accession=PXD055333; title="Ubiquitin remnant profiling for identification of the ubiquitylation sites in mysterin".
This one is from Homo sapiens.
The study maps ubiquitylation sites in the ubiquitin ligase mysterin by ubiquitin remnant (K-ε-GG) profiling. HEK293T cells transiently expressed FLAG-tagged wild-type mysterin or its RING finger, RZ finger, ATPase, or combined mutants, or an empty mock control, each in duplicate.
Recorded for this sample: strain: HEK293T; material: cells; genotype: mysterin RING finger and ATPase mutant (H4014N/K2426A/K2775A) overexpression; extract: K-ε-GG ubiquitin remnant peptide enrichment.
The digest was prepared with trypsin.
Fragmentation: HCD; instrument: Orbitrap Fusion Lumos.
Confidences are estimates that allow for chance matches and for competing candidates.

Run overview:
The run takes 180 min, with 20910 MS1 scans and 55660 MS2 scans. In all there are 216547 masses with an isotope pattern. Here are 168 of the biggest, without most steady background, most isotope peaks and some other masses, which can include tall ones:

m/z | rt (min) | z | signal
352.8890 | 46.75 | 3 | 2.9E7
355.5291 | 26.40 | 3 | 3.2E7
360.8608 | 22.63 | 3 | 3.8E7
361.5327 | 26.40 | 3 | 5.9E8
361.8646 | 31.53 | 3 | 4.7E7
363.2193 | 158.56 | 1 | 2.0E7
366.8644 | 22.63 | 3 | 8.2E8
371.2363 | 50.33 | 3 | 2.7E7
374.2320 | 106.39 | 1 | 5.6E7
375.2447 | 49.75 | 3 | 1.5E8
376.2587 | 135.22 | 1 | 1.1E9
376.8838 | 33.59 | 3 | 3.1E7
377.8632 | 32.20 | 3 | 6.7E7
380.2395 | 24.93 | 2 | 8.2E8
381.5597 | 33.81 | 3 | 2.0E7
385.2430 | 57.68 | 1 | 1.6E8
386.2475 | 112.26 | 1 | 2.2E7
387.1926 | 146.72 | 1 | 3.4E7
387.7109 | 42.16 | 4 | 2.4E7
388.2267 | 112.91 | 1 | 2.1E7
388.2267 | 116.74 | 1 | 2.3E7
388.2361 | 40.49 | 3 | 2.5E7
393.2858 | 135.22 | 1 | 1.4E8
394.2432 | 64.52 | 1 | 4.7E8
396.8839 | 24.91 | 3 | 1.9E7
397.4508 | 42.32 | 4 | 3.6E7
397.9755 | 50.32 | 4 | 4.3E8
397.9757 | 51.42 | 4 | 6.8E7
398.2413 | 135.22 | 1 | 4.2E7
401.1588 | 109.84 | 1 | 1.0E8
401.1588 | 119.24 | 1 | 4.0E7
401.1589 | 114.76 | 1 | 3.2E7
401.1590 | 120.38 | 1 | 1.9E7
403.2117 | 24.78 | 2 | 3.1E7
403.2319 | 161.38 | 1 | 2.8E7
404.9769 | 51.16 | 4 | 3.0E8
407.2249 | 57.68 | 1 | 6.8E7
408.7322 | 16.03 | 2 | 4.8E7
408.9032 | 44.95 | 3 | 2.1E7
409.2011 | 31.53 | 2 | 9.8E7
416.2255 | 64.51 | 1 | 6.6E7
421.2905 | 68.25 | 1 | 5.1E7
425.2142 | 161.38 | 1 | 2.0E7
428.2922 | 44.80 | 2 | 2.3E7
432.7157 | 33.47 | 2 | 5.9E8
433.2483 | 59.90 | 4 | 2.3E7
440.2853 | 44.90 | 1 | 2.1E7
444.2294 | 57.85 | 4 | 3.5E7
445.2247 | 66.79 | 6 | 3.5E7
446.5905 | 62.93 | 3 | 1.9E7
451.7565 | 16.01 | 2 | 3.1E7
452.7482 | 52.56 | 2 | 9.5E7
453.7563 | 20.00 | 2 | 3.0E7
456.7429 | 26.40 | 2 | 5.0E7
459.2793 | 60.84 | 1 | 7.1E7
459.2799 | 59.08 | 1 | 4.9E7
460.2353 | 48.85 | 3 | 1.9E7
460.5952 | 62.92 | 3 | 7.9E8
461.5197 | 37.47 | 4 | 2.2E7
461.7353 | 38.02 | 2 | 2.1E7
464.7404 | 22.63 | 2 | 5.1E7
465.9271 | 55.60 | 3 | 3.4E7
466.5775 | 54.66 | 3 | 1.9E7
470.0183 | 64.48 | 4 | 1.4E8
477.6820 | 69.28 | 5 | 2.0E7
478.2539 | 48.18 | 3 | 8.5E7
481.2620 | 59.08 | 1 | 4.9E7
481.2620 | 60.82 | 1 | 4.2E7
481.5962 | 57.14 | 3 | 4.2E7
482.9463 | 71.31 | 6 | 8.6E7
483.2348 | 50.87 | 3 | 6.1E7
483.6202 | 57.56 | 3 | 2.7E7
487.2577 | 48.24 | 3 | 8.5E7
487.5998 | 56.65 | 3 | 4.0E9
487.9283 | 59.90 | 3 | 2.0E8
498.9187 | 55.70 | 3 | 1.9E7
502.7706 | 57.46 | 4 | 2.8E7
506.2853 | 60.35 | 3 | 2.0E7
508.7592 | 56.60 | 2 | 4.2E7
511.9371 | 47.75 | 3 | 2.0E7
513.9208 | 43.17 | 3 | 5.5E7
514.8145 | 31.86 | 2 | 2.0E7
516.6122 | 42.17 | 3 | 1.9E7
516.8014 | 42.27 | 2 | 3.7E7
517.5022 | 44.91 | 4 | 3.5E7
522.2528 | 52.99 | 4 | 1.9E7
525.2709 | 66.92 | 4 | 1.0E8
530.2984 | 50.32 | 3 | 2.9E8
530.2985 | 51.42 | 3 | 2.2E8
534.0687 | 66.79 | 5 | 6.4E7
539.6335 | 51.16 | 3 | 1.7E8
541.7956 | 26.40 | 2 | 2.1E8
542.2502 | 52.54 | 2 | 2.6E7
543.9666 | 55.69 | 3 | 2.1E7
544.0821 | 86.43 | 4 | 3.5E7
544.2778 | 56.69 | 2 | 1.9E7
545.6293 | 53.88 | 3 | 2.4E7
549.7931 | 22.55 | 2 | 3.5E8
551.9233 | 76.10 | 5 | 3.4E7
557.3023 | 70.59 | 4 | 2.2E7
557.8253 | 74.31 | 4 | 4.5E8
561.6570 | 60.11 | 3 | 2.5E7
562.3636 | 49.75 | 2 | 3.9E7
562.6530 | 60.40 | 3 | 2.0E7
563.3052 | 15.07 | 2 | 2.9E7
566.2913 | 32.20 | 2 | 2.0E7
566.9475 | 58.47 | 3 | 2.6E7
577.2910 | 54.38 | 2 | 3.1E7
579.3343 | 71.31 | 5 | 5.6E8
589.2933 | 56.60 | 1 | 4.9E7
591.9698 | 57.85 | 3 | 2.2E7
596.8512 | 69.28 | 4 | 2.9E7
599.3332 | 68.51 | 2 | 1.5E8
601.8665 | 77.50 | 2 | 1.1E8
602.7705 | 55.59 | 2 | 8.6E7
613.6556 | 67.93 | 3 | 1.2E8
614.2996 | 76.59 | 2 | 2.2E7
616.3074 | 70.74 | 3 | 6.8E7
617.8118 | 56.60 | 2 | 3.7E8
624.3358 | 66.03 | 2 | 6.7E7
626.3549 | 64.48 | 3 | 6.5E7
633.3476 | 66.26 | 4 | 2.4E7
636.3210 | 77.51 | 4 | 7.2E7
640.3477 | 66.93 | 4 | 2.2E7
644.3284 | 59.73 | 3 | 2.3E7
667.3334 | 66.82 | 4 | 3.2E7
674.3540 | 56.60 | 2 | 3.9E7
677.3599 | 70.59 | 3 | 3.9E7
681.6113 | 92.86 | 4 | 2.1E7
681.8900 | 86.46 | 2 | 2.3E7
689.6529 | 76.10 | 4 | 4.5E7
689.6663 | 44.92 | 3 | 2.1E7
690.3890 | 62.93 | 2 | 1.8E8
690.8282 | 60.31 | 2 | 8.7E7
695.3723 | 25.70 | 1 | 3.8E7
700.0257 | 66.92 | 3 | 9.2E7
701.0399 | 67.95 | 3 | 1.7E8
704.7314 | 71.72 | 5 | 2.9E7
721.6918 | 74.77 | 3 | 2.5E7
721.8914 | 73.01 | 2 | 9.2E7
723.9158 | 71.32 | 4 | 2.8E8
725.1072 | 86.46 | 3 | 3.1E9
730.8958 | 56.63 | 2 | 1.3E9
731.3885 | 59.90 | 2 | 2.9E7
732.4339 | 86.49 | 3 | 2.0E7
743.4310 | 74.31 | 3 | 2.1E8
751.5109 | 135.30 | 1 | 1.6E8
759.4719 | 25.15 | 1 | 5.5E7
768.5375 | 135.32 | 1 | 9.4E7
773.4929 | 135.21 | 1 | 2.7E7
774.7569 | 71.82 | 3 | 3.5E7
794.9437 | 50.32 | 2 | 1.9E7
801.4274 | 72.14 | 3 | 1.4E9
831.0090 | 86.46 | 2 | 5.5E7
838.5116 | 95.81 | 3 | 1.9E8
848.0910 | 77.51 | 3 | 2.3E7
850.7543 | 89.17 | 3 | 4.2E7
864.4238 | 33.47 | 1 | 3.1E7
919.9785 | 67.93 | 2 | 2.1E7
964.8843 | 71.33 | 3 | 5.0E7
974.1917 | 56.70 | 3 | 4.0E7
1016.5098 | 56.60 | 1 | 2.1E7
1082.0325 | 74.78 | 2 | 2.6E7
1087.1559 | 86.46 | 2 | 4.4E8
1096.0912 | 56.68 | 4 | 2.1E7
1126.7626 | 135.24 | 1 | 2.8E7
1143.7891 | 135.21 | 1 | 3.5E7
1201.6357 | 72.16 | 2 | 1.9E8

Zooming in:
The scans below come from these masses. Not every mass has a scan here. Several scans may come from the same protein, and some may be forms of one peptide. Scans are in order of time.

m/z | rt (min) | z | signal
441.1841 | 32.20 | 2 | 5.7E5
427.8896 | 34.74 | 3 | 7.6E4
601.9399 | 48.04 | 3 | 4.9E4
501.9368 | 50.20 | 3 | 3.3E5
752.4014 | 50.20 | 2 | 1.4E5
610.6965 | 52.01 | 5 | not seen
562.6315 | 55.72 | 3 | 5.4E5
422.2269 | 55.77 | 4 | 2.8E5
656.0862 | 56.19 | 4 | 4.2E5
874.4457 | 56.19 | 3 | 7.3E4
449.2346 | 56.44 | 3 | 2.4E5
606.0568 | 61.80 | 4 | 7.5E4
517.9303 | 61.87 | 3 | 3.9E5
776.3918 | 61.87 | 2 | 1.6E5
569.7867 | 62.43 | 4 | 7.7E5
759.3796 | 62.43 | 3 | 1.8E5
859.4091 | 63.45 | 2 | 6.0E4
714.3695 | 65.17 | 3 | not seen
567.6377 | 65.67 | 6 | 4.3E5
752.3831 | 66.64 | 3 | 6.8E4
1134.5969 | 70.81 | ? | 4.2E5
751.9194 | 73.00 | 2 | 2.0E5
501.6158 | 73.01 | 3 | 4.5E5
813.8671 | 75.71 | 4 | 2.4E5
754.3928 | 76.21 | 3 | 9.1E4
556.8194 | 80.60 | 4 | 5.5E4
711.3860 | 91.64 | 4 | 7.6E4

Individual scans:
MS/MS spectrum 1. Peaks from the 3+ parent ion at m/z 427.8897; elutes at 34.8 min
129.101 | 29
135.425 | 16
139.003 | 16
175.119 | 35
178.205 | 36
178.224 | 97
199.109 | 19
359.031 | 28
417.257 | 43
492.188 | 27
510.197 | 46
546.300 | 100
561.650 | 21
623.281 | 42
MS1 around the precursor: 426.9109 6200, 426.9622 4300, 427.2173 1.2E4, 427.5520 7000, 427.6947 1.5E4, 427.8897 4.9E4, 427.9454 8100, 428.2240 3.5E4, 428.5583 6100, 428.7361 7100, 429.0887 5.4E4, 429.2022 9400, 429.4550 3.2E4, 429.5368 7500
Best match: EHDQLIEK(gg)R
Reliability: high, 99%
Other candidates: none close
From: Exportin-1 (XPO1, O14980)
Fragment matches: y1 = 175.119 | y2 = 417.257 | b4-H2O = 492.188 | b4 = 510.197 | y3 = 546.300 | b5 = 623.281

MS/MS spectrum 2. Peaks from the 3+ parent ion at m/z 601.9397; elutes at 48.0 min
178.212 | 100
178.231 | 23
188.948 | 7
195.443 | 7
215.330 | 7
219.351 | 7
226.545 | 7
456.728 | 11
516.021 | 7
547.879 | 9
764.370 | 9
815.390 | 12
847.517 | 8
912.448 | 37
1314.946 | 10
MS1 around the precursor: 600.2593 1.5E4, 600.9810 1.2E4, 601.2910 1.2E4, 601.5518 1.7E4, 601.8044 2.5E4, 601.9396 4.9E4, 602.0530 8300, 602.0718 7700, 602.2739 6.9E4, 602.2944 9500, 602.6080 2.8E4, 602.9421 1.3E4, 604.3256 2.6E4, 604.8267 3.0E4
Best match: C(cam)SK(gg)IC(cam)EPGYSPTYK
Reliability: low, 60%
Other candidates: none close
From: Cathepsin B (CTSB, P07858), if the peptide is right
Fragment matches: y8++ = 456.728 | y7 = 815.390 | y8 = 912.448

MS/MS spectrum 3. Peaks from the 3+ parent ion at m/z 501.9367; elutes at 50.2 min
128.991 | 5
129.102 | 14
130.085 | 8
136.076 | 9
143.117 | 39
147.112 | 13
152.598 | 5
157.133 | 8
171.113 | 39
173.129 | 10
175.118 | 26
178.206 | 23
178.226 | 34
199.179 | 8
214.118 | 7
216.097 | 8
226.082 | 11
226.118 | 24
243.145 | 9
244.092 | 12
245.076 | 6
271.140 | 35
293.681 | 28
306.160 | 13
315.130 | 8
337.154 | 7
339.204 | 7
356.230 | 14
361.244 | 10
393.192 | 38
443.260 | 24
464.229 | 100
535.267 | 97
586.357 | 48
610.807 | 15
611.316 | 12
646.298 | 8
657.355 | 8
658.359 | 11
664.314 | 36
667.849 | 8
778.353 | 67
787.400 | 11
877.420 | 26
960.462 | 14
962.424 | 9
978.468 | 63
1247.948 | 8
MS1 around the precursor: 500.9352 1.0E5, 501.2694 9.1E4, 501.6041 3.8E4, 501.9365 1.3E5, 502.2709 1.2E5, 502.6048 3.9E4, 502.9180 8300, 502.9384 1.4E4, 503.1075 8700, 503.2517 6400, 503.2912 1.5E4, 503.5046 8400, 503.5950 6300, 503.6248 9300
Best match: VAIK(gg)TVNEAASMR
Reliability: high, 99%
Other candidates: none close
From: Insulin-like growth factor 1 receptor (IGF1R, P08069)
Fragment matches: a2 = 143.117 | b2 = 171.113 | y1 = 175.118 | int(VN) = 214.118 | int(NE-CO) = 216.097 | int(NE-H2O) = 226.082 | int(NE) = 244.092 | y2 = 306.160 | int(NEA) = 315.130 | int(IK(gg)) = 356.230 | y3 = 393.192 | int(K(gg)TV) = 443.260 | y4 = 464.229 | y5 = 535.267 | y10++ = 610.807 | y6-H2O = 646.298 | y6 = 664.314 | y7 = 778.353 | y8 = 877.420 | y9-H2O = 960.462 | y9 = 978.468

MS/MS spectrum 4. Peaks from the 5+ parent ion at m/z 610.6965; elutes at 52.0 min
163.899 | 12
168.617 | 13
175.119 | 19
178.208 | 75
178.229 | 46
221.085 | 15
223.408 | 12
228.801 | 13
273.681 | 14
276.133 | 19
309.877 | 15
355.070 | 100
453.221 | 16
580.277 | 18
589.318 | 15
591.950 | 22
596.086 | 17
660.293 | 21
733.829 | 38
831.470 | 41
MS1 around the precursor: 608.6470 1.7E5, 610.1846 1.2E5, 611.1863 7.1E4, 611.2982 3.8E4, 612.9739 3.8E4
Best match: QK(gg)GFHPHSKDPPLFC(cam)SC(cam)SHVTVVDR
Reliability: very low, 30%
Other candidates: QKGFHPHSK(gg)DPPLFC(cam)SC(cam)SHVTVVDR [very low, 30%]
These differ only in where the modification sits.
From: STAM-binding protein (STAMBP, O95630), if the peptide is right
Fragment matches, assuming the first: y1 = 175.119 | y10++ = 580.277 | y15+++ = 591.950 | y11++ = 660.293 | y12++ = 733.829

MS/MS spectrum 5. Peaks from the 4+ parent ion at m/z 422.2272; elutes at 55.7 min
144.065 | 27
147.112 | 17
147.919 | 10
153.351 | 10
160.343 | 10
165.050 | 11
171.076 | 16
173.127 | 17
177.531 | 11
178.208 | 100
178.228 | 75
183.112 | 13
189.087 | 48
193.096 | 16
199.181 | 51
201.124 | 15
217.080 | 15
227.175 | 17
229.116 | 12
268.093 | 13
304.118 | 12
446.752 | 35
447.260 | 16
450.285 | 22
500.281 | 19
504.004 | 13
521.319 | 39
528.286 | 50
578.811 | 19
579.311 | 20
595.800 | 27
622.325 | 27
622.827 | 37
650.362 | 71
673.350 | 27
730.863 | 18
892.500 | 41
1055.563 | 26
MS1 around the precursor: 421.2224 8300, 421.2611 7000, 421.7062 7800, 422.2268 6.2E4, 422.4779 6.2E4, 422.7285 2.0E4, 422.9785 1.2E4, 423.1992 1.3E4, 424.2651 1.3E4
Best match: LLDTSTYK(gg)EAFRK
Reliability: high, 99%
Other candidates: none close
From: Phosphomevalonate kinase (PMVK, Q15126)
Fragment matches: y1 = 147.112 | int(TS-H2O) = 171.076 | int(TS) = 189.087 | a2 = 199.181 | int(LD-CO) = 201.124 | int(DT) = 217.080 | b2 = 227.175 | int(LD) = 229.116 | y6++ = 446.752 | y3 = 450.285 | y4 = 521.319 | y7++ = 528.286 | y8++ = 578.811 | y8++ 13C = 579.311 | y9++ = 622.325 | y9++ 13C = 622.827 | y5 = 650.362 | y6 = 892.500 | y7 = 1055.563

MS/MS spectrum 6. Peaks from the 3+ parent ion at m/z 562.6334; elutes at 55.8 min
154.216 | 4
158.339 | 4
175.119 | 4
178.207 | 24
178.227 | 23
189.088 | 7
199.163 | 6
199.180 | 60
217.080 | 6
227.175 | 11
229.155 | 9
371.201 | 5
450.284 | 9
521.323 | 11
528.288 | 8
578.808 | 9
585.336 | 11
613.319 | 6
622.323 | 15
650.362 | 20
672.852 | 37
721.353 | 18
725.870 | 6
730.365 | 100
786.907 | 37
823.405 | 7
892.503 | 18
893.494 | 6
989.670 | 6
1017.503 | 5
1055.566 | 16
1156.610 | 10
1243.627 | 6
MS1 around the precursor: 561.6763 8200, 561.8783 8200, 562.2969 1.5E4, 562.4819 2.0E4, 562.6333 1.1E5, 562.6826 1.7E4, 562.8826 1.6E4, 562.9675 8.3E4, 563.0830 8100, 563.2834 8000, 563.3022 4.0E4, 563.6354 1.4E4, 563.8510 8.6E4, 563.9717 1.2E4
The same neutral mass as scan 5, in a different charge state and at about the same time. Shared peaks include scan 5's y3, y4, y5, y6, y7, y7++, y8++ and y9++.
Best match: LLDTSTYK(gg)EAFRK
Reliability: high, 99%
Other candidates: none close
From: Phosphomevalonate kinase (PMVK, Q15126)
Fragment matches: int(TS) = 189.088 | a2 = 199.180 | int(DT) = 217.080 | b2 = 227.175 | y3 = 450.284 | y4 = 521.323 | y7++ = 528.288 | y8++ = 578.808 | b6-H2O = 613.319 | y9++ = 622.323 | y5 = 650.362 | y10++ = 672.852 | y11-H2O++ = 721.353 | y11++ = 730.365 | y12++ = 786.907 | y6 = 892.503 | y7 = 1055.566 | y8 = 1156.610 | y9 = 1243.627

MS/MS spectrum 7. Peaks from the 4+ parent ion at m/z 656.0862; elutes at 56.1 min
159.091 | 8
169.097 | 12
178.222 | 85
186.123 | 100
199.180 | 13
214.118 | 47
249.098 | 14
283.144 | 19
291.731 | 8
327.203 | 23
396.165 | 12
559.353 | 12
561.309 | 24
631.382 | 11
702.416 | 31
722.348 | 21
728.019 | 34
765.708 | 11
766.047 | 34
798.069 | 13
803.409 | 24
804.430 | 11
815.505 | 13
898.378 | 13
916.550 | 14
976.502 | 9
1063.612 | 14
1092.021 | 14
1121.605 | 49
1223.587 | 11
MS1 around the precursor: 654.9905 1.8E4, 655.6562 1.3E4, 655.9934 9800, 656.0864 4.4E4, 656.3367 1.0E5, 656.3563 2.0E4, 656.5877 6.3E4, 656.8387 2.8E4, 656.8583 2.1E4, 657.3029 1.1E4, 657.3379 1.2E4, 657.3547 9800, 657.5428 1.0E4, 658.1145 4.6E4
Best match: NVIIWGNHSSTQYPDVNHAK(gg)VK
Reliability: low, 60%
Other candidates: none close
From: Malate dehydrogenase, cytoplasmic (MDH1, P40925), if the peptide is right
Fragment matches: Imm-W = 159.091 | a2 = 186.123 | b2 = 214.118 | b3 = 327.203 | int(GNHS) = 396.165 | y4 = 559.353 | y9++ = 561.309 | y18+++ = 728.019 | y19+++ = 765.708 | y20+++ = 803.409 | y9 = 1121.605

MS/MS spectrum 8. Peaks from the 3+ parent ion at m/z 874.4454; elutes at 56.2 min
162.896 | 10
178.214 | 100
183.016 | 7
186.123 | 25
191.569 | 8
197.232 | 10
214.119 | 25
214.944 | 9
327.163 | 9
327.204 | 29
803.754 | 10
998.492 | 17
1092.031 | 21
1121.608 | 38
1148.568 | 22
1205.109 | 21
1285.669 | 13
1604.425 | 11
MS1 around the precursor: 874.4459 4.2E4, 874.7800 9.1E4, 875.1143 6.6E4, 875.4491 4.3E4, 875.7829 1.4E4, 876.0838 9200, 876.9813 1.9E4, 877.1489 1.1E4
Best match: NVIIWGNHSSTQYPDVNHAK(gg)VK
Reliability: low, 55%
Other candidates: none close
From: Malate dehydrogenase, cytoplasmic (MDH1, P40925), if the peptide is right
Fragment matches: a2 = 186.123 | b2 = 214.119 | b3 = 327.204 | y17++ = 998.492 | y9 = 1121.608

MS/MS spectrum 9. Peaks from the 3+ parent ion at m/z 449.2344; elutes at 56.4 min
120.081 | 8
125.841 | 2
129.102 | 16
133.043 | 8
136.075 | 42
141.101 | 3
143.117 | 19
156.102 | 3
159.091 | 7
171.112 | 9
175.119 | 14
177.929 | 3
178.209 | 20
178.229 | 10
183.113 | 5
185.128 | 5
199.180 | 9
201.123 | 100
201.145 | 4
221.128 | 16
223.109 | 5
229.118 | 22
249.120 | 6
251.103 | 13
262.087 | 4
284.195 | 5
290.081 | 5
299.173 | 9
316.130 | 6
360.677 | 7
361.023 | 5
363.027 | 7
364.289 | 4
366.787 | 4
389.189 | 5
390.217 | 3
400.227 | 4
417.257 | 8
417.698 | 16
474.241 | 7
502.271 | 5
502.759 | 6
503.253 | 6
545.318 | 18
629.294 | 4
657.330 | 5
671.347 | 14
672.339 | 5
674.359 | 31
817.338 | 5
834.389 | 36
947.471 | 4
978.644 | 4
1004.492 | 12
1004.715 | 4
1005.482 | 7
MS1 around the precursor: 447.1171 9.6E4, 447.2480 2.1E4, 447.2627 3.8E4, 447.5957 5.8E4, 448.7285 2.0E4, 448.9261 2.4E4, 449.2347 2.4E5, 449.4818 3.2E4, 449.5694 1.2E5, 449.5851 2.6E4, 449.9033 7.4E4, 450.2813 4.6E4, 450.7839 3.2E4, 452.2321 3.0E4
Best match: DLLGLC(cam)EQK(gg)R
Reliability: high, 99%
Other candidates: none close
From: Exportin-1 (XPO1, O14980)
Fragment matches: Imm-C(cam) = 133.043 | int(LG-CO) = 143.117 | int(LG) = 171.112 | y1 = 175.119 | a2 = 201.123 | b2 = 229.118 | int(C(cam)E-CO) = 262.087 | int(LLG) = 284.195 | int(C(cam)E) = 290.081 | y2-NH3 = 400.227 | y2 = 417.257 | y5++ = 417.698 | y6++ = 474.241 | y3 = 545.318 | y4-NH3 = 657.330 | b6 = 672.339 | y4 = 674.359 | y5 = 834.389 | y6 = 947.471 | y7 = 1004.492

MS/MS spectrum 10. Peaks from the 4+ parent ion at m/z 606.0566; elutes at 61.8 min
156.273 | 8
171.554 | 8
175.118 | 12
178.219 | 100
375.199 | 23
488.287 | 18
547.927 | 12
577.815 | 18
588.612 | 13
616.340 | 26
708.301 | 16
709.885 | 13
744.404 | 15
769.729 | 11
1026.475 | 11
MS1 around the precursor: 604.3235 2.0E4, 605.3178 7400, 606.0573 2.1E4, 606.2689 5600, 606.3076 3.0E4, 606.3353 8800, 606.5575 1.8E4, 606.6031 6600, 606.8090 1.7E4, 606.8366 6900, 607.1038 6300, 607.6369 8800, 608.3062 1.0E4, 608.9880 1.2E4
Best match: KTLK(gg)ATASSSAQEMEQQLAER
Reliability: low, 55%
Other candidates: K(gg)TLKATASSSAQEMEQQLAER [very low, 35%]
These differ only in where the modification sits.
From: COP9 signalosome complex subunit 7b (COPS7B, Q9H9Q2)
Fragment matches, assuming the first: y1 = 175.118 | y3 = 375.199 | y4 = 488.287 | y5 = 616.340 | y6 = 744.404

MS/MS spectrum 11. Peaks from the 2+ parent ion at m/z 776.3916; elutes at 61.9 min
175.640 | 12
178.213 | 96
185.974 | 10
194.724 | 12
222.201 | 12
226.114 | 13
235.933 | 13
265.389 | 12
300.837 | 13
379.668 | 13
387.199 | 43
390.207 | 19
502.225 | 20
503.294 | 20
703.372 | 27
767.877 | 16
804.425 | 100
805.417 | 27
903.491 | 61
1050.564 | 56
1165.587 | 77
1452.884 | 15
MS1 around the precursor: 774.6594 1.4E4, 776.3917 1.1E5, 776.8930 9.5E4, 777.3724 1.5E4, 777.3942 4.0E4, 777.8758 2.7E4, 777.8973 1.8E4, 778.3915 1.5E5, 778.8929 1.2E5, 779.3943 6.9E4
Best match: SGK(gg)DFVTEALQSR
Reliability: high, 99%
Other candidates: none close
From: Phosphomevalonate kinase (PMVK, Q15126)
Fragment matches: b3 = 387.199 | y3 = 390.207 | b4 = 502.225 | y4 = 503.294 | y6 = 703.372 | precursor-NH3++ = 767.877 | y7 = 804.425 | y8 = 903.491 | y9 = 1050.564 | y10 = 1165.587

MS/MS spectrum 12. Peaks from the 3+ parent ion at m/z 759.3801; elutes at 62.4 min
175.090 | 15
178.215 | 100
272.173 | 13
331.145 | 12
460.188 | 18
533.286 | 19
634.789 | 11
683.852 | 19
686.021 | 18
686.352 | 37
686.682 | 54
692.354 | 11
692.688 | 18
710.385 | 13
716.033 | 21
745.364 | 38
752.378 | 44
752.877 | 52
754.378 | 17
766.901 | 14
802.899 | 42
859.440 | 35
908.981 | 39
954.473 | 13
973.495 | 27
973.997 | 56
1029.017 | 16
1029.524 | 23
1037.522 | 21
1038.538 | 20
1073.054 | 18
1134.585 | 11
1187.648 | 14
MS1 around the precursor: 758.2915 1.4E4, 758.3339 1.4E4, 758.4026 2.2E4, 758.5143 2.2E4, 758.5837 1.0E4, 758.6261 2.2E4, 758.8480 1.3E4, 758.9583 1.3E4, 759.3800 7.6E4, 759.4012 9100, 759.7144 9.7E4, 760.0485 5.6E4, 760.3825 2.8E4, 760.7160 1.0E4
Best match: MAQEVLTHLK(gg)EHPDAWTR
Reliability: high, 99%
Other candidates: none close
From: Exportin-1 (XPO1, O14980)
Fragment matches: a2 = 175.090 | b3 = 331.145 | b4 = 460.188 | y4 = 533.286 | y10++ = 683.852 | y6 = 745.364 | y11++ = 752.378 | y11++ 13C = 752.877 | y12++ = 802.899 | y13++ = 859.440 | y14++ = 908.981 | y15++ = 973.495 | y15++ 13C = 973.997 | y16-NH3++ = 1029.017 | y16-NH3++ 13C = 1029.524 | y16++ = 1037.522 | y17++ = 1073.054

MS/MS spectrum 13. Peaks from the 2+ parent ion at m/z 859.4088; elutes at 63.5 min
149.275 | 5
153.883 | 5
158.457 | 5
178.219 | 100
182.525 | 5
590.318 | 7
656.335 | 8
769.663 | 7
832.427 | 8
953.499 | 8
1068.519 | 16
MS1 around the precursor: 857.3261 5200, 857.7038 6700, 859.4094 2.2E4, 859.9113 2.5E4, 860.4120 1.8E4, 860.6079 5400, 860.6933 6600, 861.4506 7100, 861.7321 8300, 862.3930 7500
Best match: EFMK(gg)DTDSINLYK
Reliability: low, 60%
Other candidates: none close
From: Exportin-1 (XPO1, O14980), if the peptide is right
Fragment matches: y8 = 953.499 | y9 = 1068.519

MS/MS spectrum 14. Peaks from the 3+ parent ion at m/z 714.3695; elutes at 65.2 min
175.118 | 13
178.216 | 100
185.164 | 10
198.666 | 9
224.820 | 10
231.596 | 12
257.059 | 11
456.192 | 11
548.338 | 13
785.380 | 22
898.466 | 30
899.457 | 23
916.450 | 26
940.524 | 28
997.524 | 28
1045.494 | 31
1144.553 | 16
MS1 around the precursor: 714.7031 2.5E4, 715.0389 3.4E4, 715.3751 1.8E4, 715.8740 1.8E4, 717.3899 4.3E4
Best match: MAKPEEVLVVENDQGEVVR
Reliability: fairly high, 90%
Other candidates: none close
From: Exportin-1 (XPO1, O14980)
Fragment matches: y1 = 175.118 | b7 = 785.380 | b8 = 898.466 | y8 = 916.450 | b9 = 997.524 | y9 = 1045.494 | y10 = 1144.553

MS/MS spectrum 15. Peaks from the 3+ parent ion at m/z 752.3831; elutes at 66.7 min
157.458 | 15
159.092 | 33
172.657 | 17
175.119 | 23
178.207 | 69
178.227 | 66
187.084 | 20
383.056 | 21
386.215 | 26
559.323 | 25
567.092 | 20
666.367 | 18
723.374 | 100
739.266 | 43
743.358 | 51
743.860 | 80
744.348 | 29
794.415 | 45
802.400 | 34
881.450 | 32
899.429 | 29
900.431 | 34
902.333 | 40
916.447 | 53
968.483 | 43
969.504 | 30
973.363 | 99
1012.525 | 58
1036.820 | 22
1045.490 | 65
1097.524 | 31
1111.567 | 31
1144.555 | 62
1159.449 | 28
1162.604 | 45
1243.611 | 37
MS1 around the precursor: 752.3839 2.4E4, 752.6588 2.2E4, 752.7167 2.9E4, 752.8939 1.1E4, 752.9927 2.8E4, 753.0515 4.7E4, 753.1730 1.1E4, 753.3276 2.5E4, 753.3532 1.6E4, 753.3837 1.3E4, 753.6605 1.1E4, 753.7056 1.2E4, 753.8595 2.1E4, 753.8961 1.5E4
Against scan 14, the neutral mass is about 114.04 Da heavier. The peaks in common include that scan's y1, y8, y9 and y10. Moved by the same mass: that scan's b7 to 899.429, b8 to 1012.525, b9 to 1111.567.
Best match: MAK(gg)PEEVLVVENDQGEVVR
Reliability: fairly high, 90%
Other candidates: none close
From: Exportin-1 (XPO1, O14980)
Fragment matches: y1 = 175.119 | y5 = 559.323 | y7 = 802.400 | b7 = 899.429 | y8 = 916.447 | b8 = 1012.525 | y9 = 1045.490 | b9 = 1111.567 | y10 = 1144.555 | y11 = 1243.611

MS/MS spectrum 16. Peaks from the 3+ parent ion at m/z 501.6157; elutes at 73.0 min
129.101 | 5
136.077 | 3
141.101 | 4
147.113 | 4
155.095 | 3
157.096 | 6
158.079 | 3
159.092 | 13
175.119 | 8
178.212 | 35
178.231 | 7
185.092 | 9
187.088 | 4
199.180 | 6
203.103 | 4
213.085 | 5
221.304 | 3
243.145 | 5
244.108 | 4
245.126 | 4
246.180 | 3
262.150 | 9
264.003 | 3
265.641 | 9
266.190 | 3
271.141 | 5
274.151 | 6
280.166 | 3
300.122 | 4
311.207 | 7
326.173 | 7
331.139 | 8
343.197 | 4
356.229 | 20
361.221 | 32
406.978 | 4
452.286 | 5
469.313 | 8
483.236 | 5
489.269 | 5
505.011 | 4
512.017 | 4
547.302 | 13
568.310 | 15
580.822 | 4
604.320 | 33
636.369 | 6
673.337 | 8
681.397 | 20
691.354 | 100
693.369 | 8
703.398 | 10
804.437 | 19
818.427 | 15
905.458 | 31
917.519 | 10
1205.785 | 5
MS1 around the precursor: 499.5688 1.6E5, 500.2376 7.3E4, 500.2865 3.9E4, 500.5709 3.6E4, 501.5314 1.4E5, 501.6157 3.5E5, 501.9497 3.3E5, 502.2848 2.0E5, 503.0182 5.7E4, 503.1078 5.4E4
Best match: ETLK(gg)LISGWVSR
Reliability: high, 99%
Other candidates: none close
From: Exportin-1 (XPO1, O14980)
Fragment matches: Imm-W = 159.092 | y1 = 175.119 | a2 = 203.103 | b2-H2O = 213.085 | int(GW) = 244.108 | y2-NH3 = 245.126 | y2 = 262.150 | y4-NH3++ = 265.641 | y4++ = 274.151 | b3-H2O = 326.173 | int(SGW) = 331.139 | int(LK(gg)) = 356.229 | y3 = 361.221 | int(LK(gg)L) = 469.313 | y4 = 547.302 | b4-H2O = 568.310 | y5 = 604.320 | y6-H2O = 673.337 | b5-H2O = 681.397 | y6 = 691.354 | y7 = 804.437 | y8 = 917.519

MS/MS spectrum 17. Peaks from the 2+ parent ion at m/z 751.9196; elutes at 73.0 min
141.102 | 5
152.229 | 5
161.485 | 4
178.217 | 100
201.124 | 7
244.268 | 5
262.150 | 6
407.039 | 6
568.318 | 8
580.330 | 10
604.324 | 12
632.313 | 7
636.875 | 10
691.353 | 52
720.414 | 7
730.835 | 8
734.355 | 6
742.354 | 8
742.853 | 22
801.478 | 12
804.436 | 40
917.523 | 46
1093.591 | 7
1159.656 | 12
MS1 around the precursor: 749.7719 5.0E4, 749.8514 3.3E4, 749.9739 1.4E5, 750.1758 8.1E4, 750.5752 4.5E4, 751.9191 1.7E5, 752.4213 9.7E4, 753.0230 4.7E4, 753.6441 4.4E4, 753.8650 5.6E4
The same neutral mass as scan 16, at another charge and at about the same time. Shared peaks include that scan's y2, y5, y6, y7 and y8.
Best match: ETLK(gg)LISGWVSR
Reliability: high, 99%
Other candidates: none close
From: Exportin-1 (XPO1, O14980)
Fragment matches: int(IS) = 201.124 | y2 = 262.150 | y9++ = 580.330 | y5 = 604.324 | y10++ = 636.875 | y6 = 691.353 | y7 = 804.436 | y8 = 917.523 | y9 = 1159.656

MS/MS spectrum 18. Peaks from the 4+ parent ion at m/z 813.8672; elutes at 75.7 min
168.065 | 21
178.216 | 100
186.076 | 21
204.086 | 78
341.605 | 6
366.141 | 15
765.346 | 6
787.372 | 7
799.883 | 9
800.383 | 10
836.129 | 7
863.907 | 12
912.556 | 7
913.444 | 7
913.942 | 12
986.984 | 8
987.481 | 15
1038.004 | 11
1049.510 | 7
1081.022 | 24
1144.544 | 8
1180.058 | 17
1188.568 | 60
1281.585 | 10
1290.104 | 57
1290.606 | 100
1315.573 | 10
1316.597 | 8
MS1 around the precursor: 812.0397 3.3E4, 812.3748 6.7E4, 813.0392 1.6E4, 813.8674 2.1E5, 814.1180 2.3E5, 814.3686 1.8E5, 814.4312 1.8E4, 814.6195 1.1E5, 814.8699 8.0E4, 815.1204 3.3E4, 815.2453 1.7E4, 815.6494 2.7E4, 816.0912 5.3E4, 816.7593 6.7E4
Best match: no confident match

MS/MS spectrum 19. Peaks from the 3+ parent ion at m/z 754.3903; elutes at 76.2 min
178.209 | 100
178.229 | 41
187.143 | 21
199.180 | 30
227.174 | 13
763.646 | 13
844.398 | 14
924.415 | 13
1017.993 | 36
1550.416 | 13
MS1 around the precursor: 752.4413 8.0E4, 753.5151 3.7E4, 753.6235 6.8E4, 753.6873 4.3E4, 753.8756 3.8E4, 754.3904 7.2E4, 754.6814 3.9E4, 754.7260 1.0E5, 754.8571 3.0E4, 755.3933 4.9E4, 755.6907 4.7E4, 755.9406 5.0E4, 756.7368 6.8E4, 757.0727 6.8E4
Best match: ILSFIQDQEEDYLK(gg)LHR
Reliability: low, 60%
Other candidates: none close
From: Condensin-2 complex subunit G2 (NCAPG2, Q86XI2), if the peptide is right
Fragment matches: a2 = 199.180 | b2 = 227.174 | y12++ = 844.398 | y15++ = 1017.993

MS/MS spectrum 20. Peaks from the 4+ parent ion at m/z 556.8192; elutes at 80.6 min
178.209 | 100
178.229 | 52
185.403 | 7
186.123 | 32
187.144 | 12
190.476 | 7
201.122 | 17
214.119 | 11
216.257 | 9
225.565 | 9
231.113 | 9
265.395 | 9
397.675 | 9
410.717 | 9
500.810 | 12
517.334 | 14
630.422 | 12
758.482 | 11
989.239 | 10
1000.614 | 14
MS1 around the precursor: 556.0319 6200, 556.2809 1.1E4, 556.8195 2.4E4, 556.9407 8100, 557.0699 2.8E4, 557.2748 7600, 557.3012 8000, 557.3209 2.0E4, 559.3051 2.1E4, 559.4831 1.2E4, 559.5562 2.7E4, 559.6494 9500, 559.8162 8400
Best match: NVDILKDPETVK(gg)QLGSILK
Reliability: fairly high, 90%
Other candidates: none close
From: Exportin-1 (XPO1, O14980)
Fragment matches: a2 = 186.123 | y3++ = 187.144 | b2 = 214.119 | y8++ = 500.810 | y5 = 517.334 | y6 = 630.422 | y7 = 758.482 | y8 = 1000.614

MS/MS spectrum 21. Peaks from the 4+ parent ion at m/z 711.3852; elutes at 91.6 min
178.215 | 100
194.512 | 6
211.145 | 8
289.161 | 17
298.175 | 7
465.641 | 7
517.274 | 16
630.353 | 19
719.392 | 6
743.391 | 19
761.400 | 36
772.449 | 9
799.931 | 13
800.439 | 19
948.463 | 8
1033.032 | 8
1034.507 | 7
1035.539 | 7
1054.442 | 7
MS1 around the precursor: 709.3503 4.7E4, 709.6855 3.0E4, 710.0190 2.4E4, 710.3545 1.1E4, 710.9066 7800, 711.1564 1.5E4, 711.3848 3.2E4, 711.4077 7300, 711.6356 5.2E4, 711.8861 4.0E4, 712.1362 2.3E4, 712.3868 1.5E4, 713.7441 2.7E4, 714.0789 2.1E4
Best match: K(gg)KELLQSC(cam)DVLGIPLSSVMIIDNR
Reliability: low, 50%
Other candidates: KK(gg)ELLQSC(cam)DVLGIPLSSVMIIDNR [very low, 35%]
These differ only in where the modification sits.
From: N-acetylglucosaminyl-phosphatidylinositol de-N-acetylase (PIGL, Q9Y2B2)
Fragment matches, assuming the first: y2 = 289.161 | int(PLS) = 298.175 | y4 = 517.274 | y5 = 630.353 | b12++ = 743.391 | y6 = 761.400 | b13++ = 799.931 | b13++ 13C = 800.439

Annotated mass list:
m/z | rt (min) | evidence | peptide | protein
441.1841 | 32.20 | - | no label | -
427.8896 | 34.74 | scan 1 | EHDQLIEK(gg)R | XPO1
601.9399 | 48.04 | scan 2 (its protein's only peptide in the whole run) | C(cam)SK(gg)IC(cam)EPGYSPTYK (uncertain) | CTSB, if the peptide is right (rests on one peptide)
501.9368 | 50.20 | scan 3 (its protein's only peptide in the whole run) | VAIK(gg)TVNEAASMR | IGF1R (rests on one peptide)
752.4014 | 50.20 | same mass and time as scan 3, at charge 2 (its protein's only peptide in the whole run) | VAIK(gg)TVNEAASMR | IGF1R (rests on one peptide)
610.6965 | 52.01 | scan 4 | QK(gg)GFHPHSKDPPLFC(cam)SC(cam)SHVTVVDR (only a guess) | STAMBP, if the peptide is right
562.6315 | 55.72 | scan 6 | LLDTSTYK(gg)EAFRK | PMVK
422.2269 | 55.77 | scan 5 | LLDTSTYK(gg)EAFRK | PMVK
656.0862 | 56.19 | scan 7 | NVIIWGNHSSTQYPDVNHAK(gg)VK (uncertain) | MDH1, if the peptide is right
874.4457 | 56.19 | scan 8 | NVIIWGNHSSTQYPDVNHAK(gg)VK (uncertain) | MDH1, if the peptide is right
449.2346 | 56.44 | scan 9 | DLLGLC(cam)EQK(gg)R | XPO1
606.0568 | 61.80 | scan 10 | KTLK(gg)ATASSSAQEMEQQLAER (site uncertain) | COPS7B
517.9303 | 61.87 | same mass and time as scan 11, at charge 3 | SGK(gg)DFVTEALQSR | PMVK
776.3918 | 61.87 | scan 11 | SGK(gg)DFVTEALQSR | PMVK
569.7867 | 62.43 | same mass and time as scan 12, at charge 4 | MAQEVLTHLK(gg)EHPDAWTR | XPO1
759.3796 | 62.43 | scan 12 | MAQEVLTHLK(gg)EHPDAWTR | XPO1
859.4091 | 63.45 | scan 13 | EFMK(gg)DTDSINLYK (uncertain) | XPO1, if the peptide is right
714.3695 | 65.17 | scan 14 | MAKPEEVLVVENDQGEVVR | XPO1
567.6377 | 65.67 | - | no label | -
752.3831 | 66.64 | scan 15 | MAK(gg)PEEVLVVENDQGEVVR | XPO1
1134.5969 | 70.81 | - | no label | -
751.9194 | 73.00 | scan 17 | ETLK(gg)LISGWVSR | XPO1
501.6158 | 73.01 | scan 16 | ETLK(gg)LISGWVSR | XPO1
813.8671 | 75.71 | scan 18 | no label | -
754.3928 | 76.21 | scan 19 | ILSFIQDQEEDYLK(gg)LHR (uncertain) | NCAPG2, if the peptide is right
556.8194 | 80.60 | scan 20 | NVDILKDPETVK(gg)QLGSILK | XPO1
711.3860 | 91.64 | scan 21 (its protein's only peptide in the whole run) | K(gg)KELLQSC(cam)DVLGIPLSSVMIIDNR (site uncertain) | PIGL (rests on one peptide)

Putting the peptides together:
- Scans 1, 9, 12, 14, 15, 16, 17 and 20: 6 peptides of Exportin-1 (XPO1, O14980). These scans cover residues 45-62, 332-340, 424-442, 523-532, 675-693 and 754-765 of its 1071 residues. Scan 13 may belong here too.
- Scans 5, 6 and 11: 2 peptides of Phosphomevalonate kinase (PMVK, Q15126). These scans cover residues 20-32 and 62-74 of its 192 residues.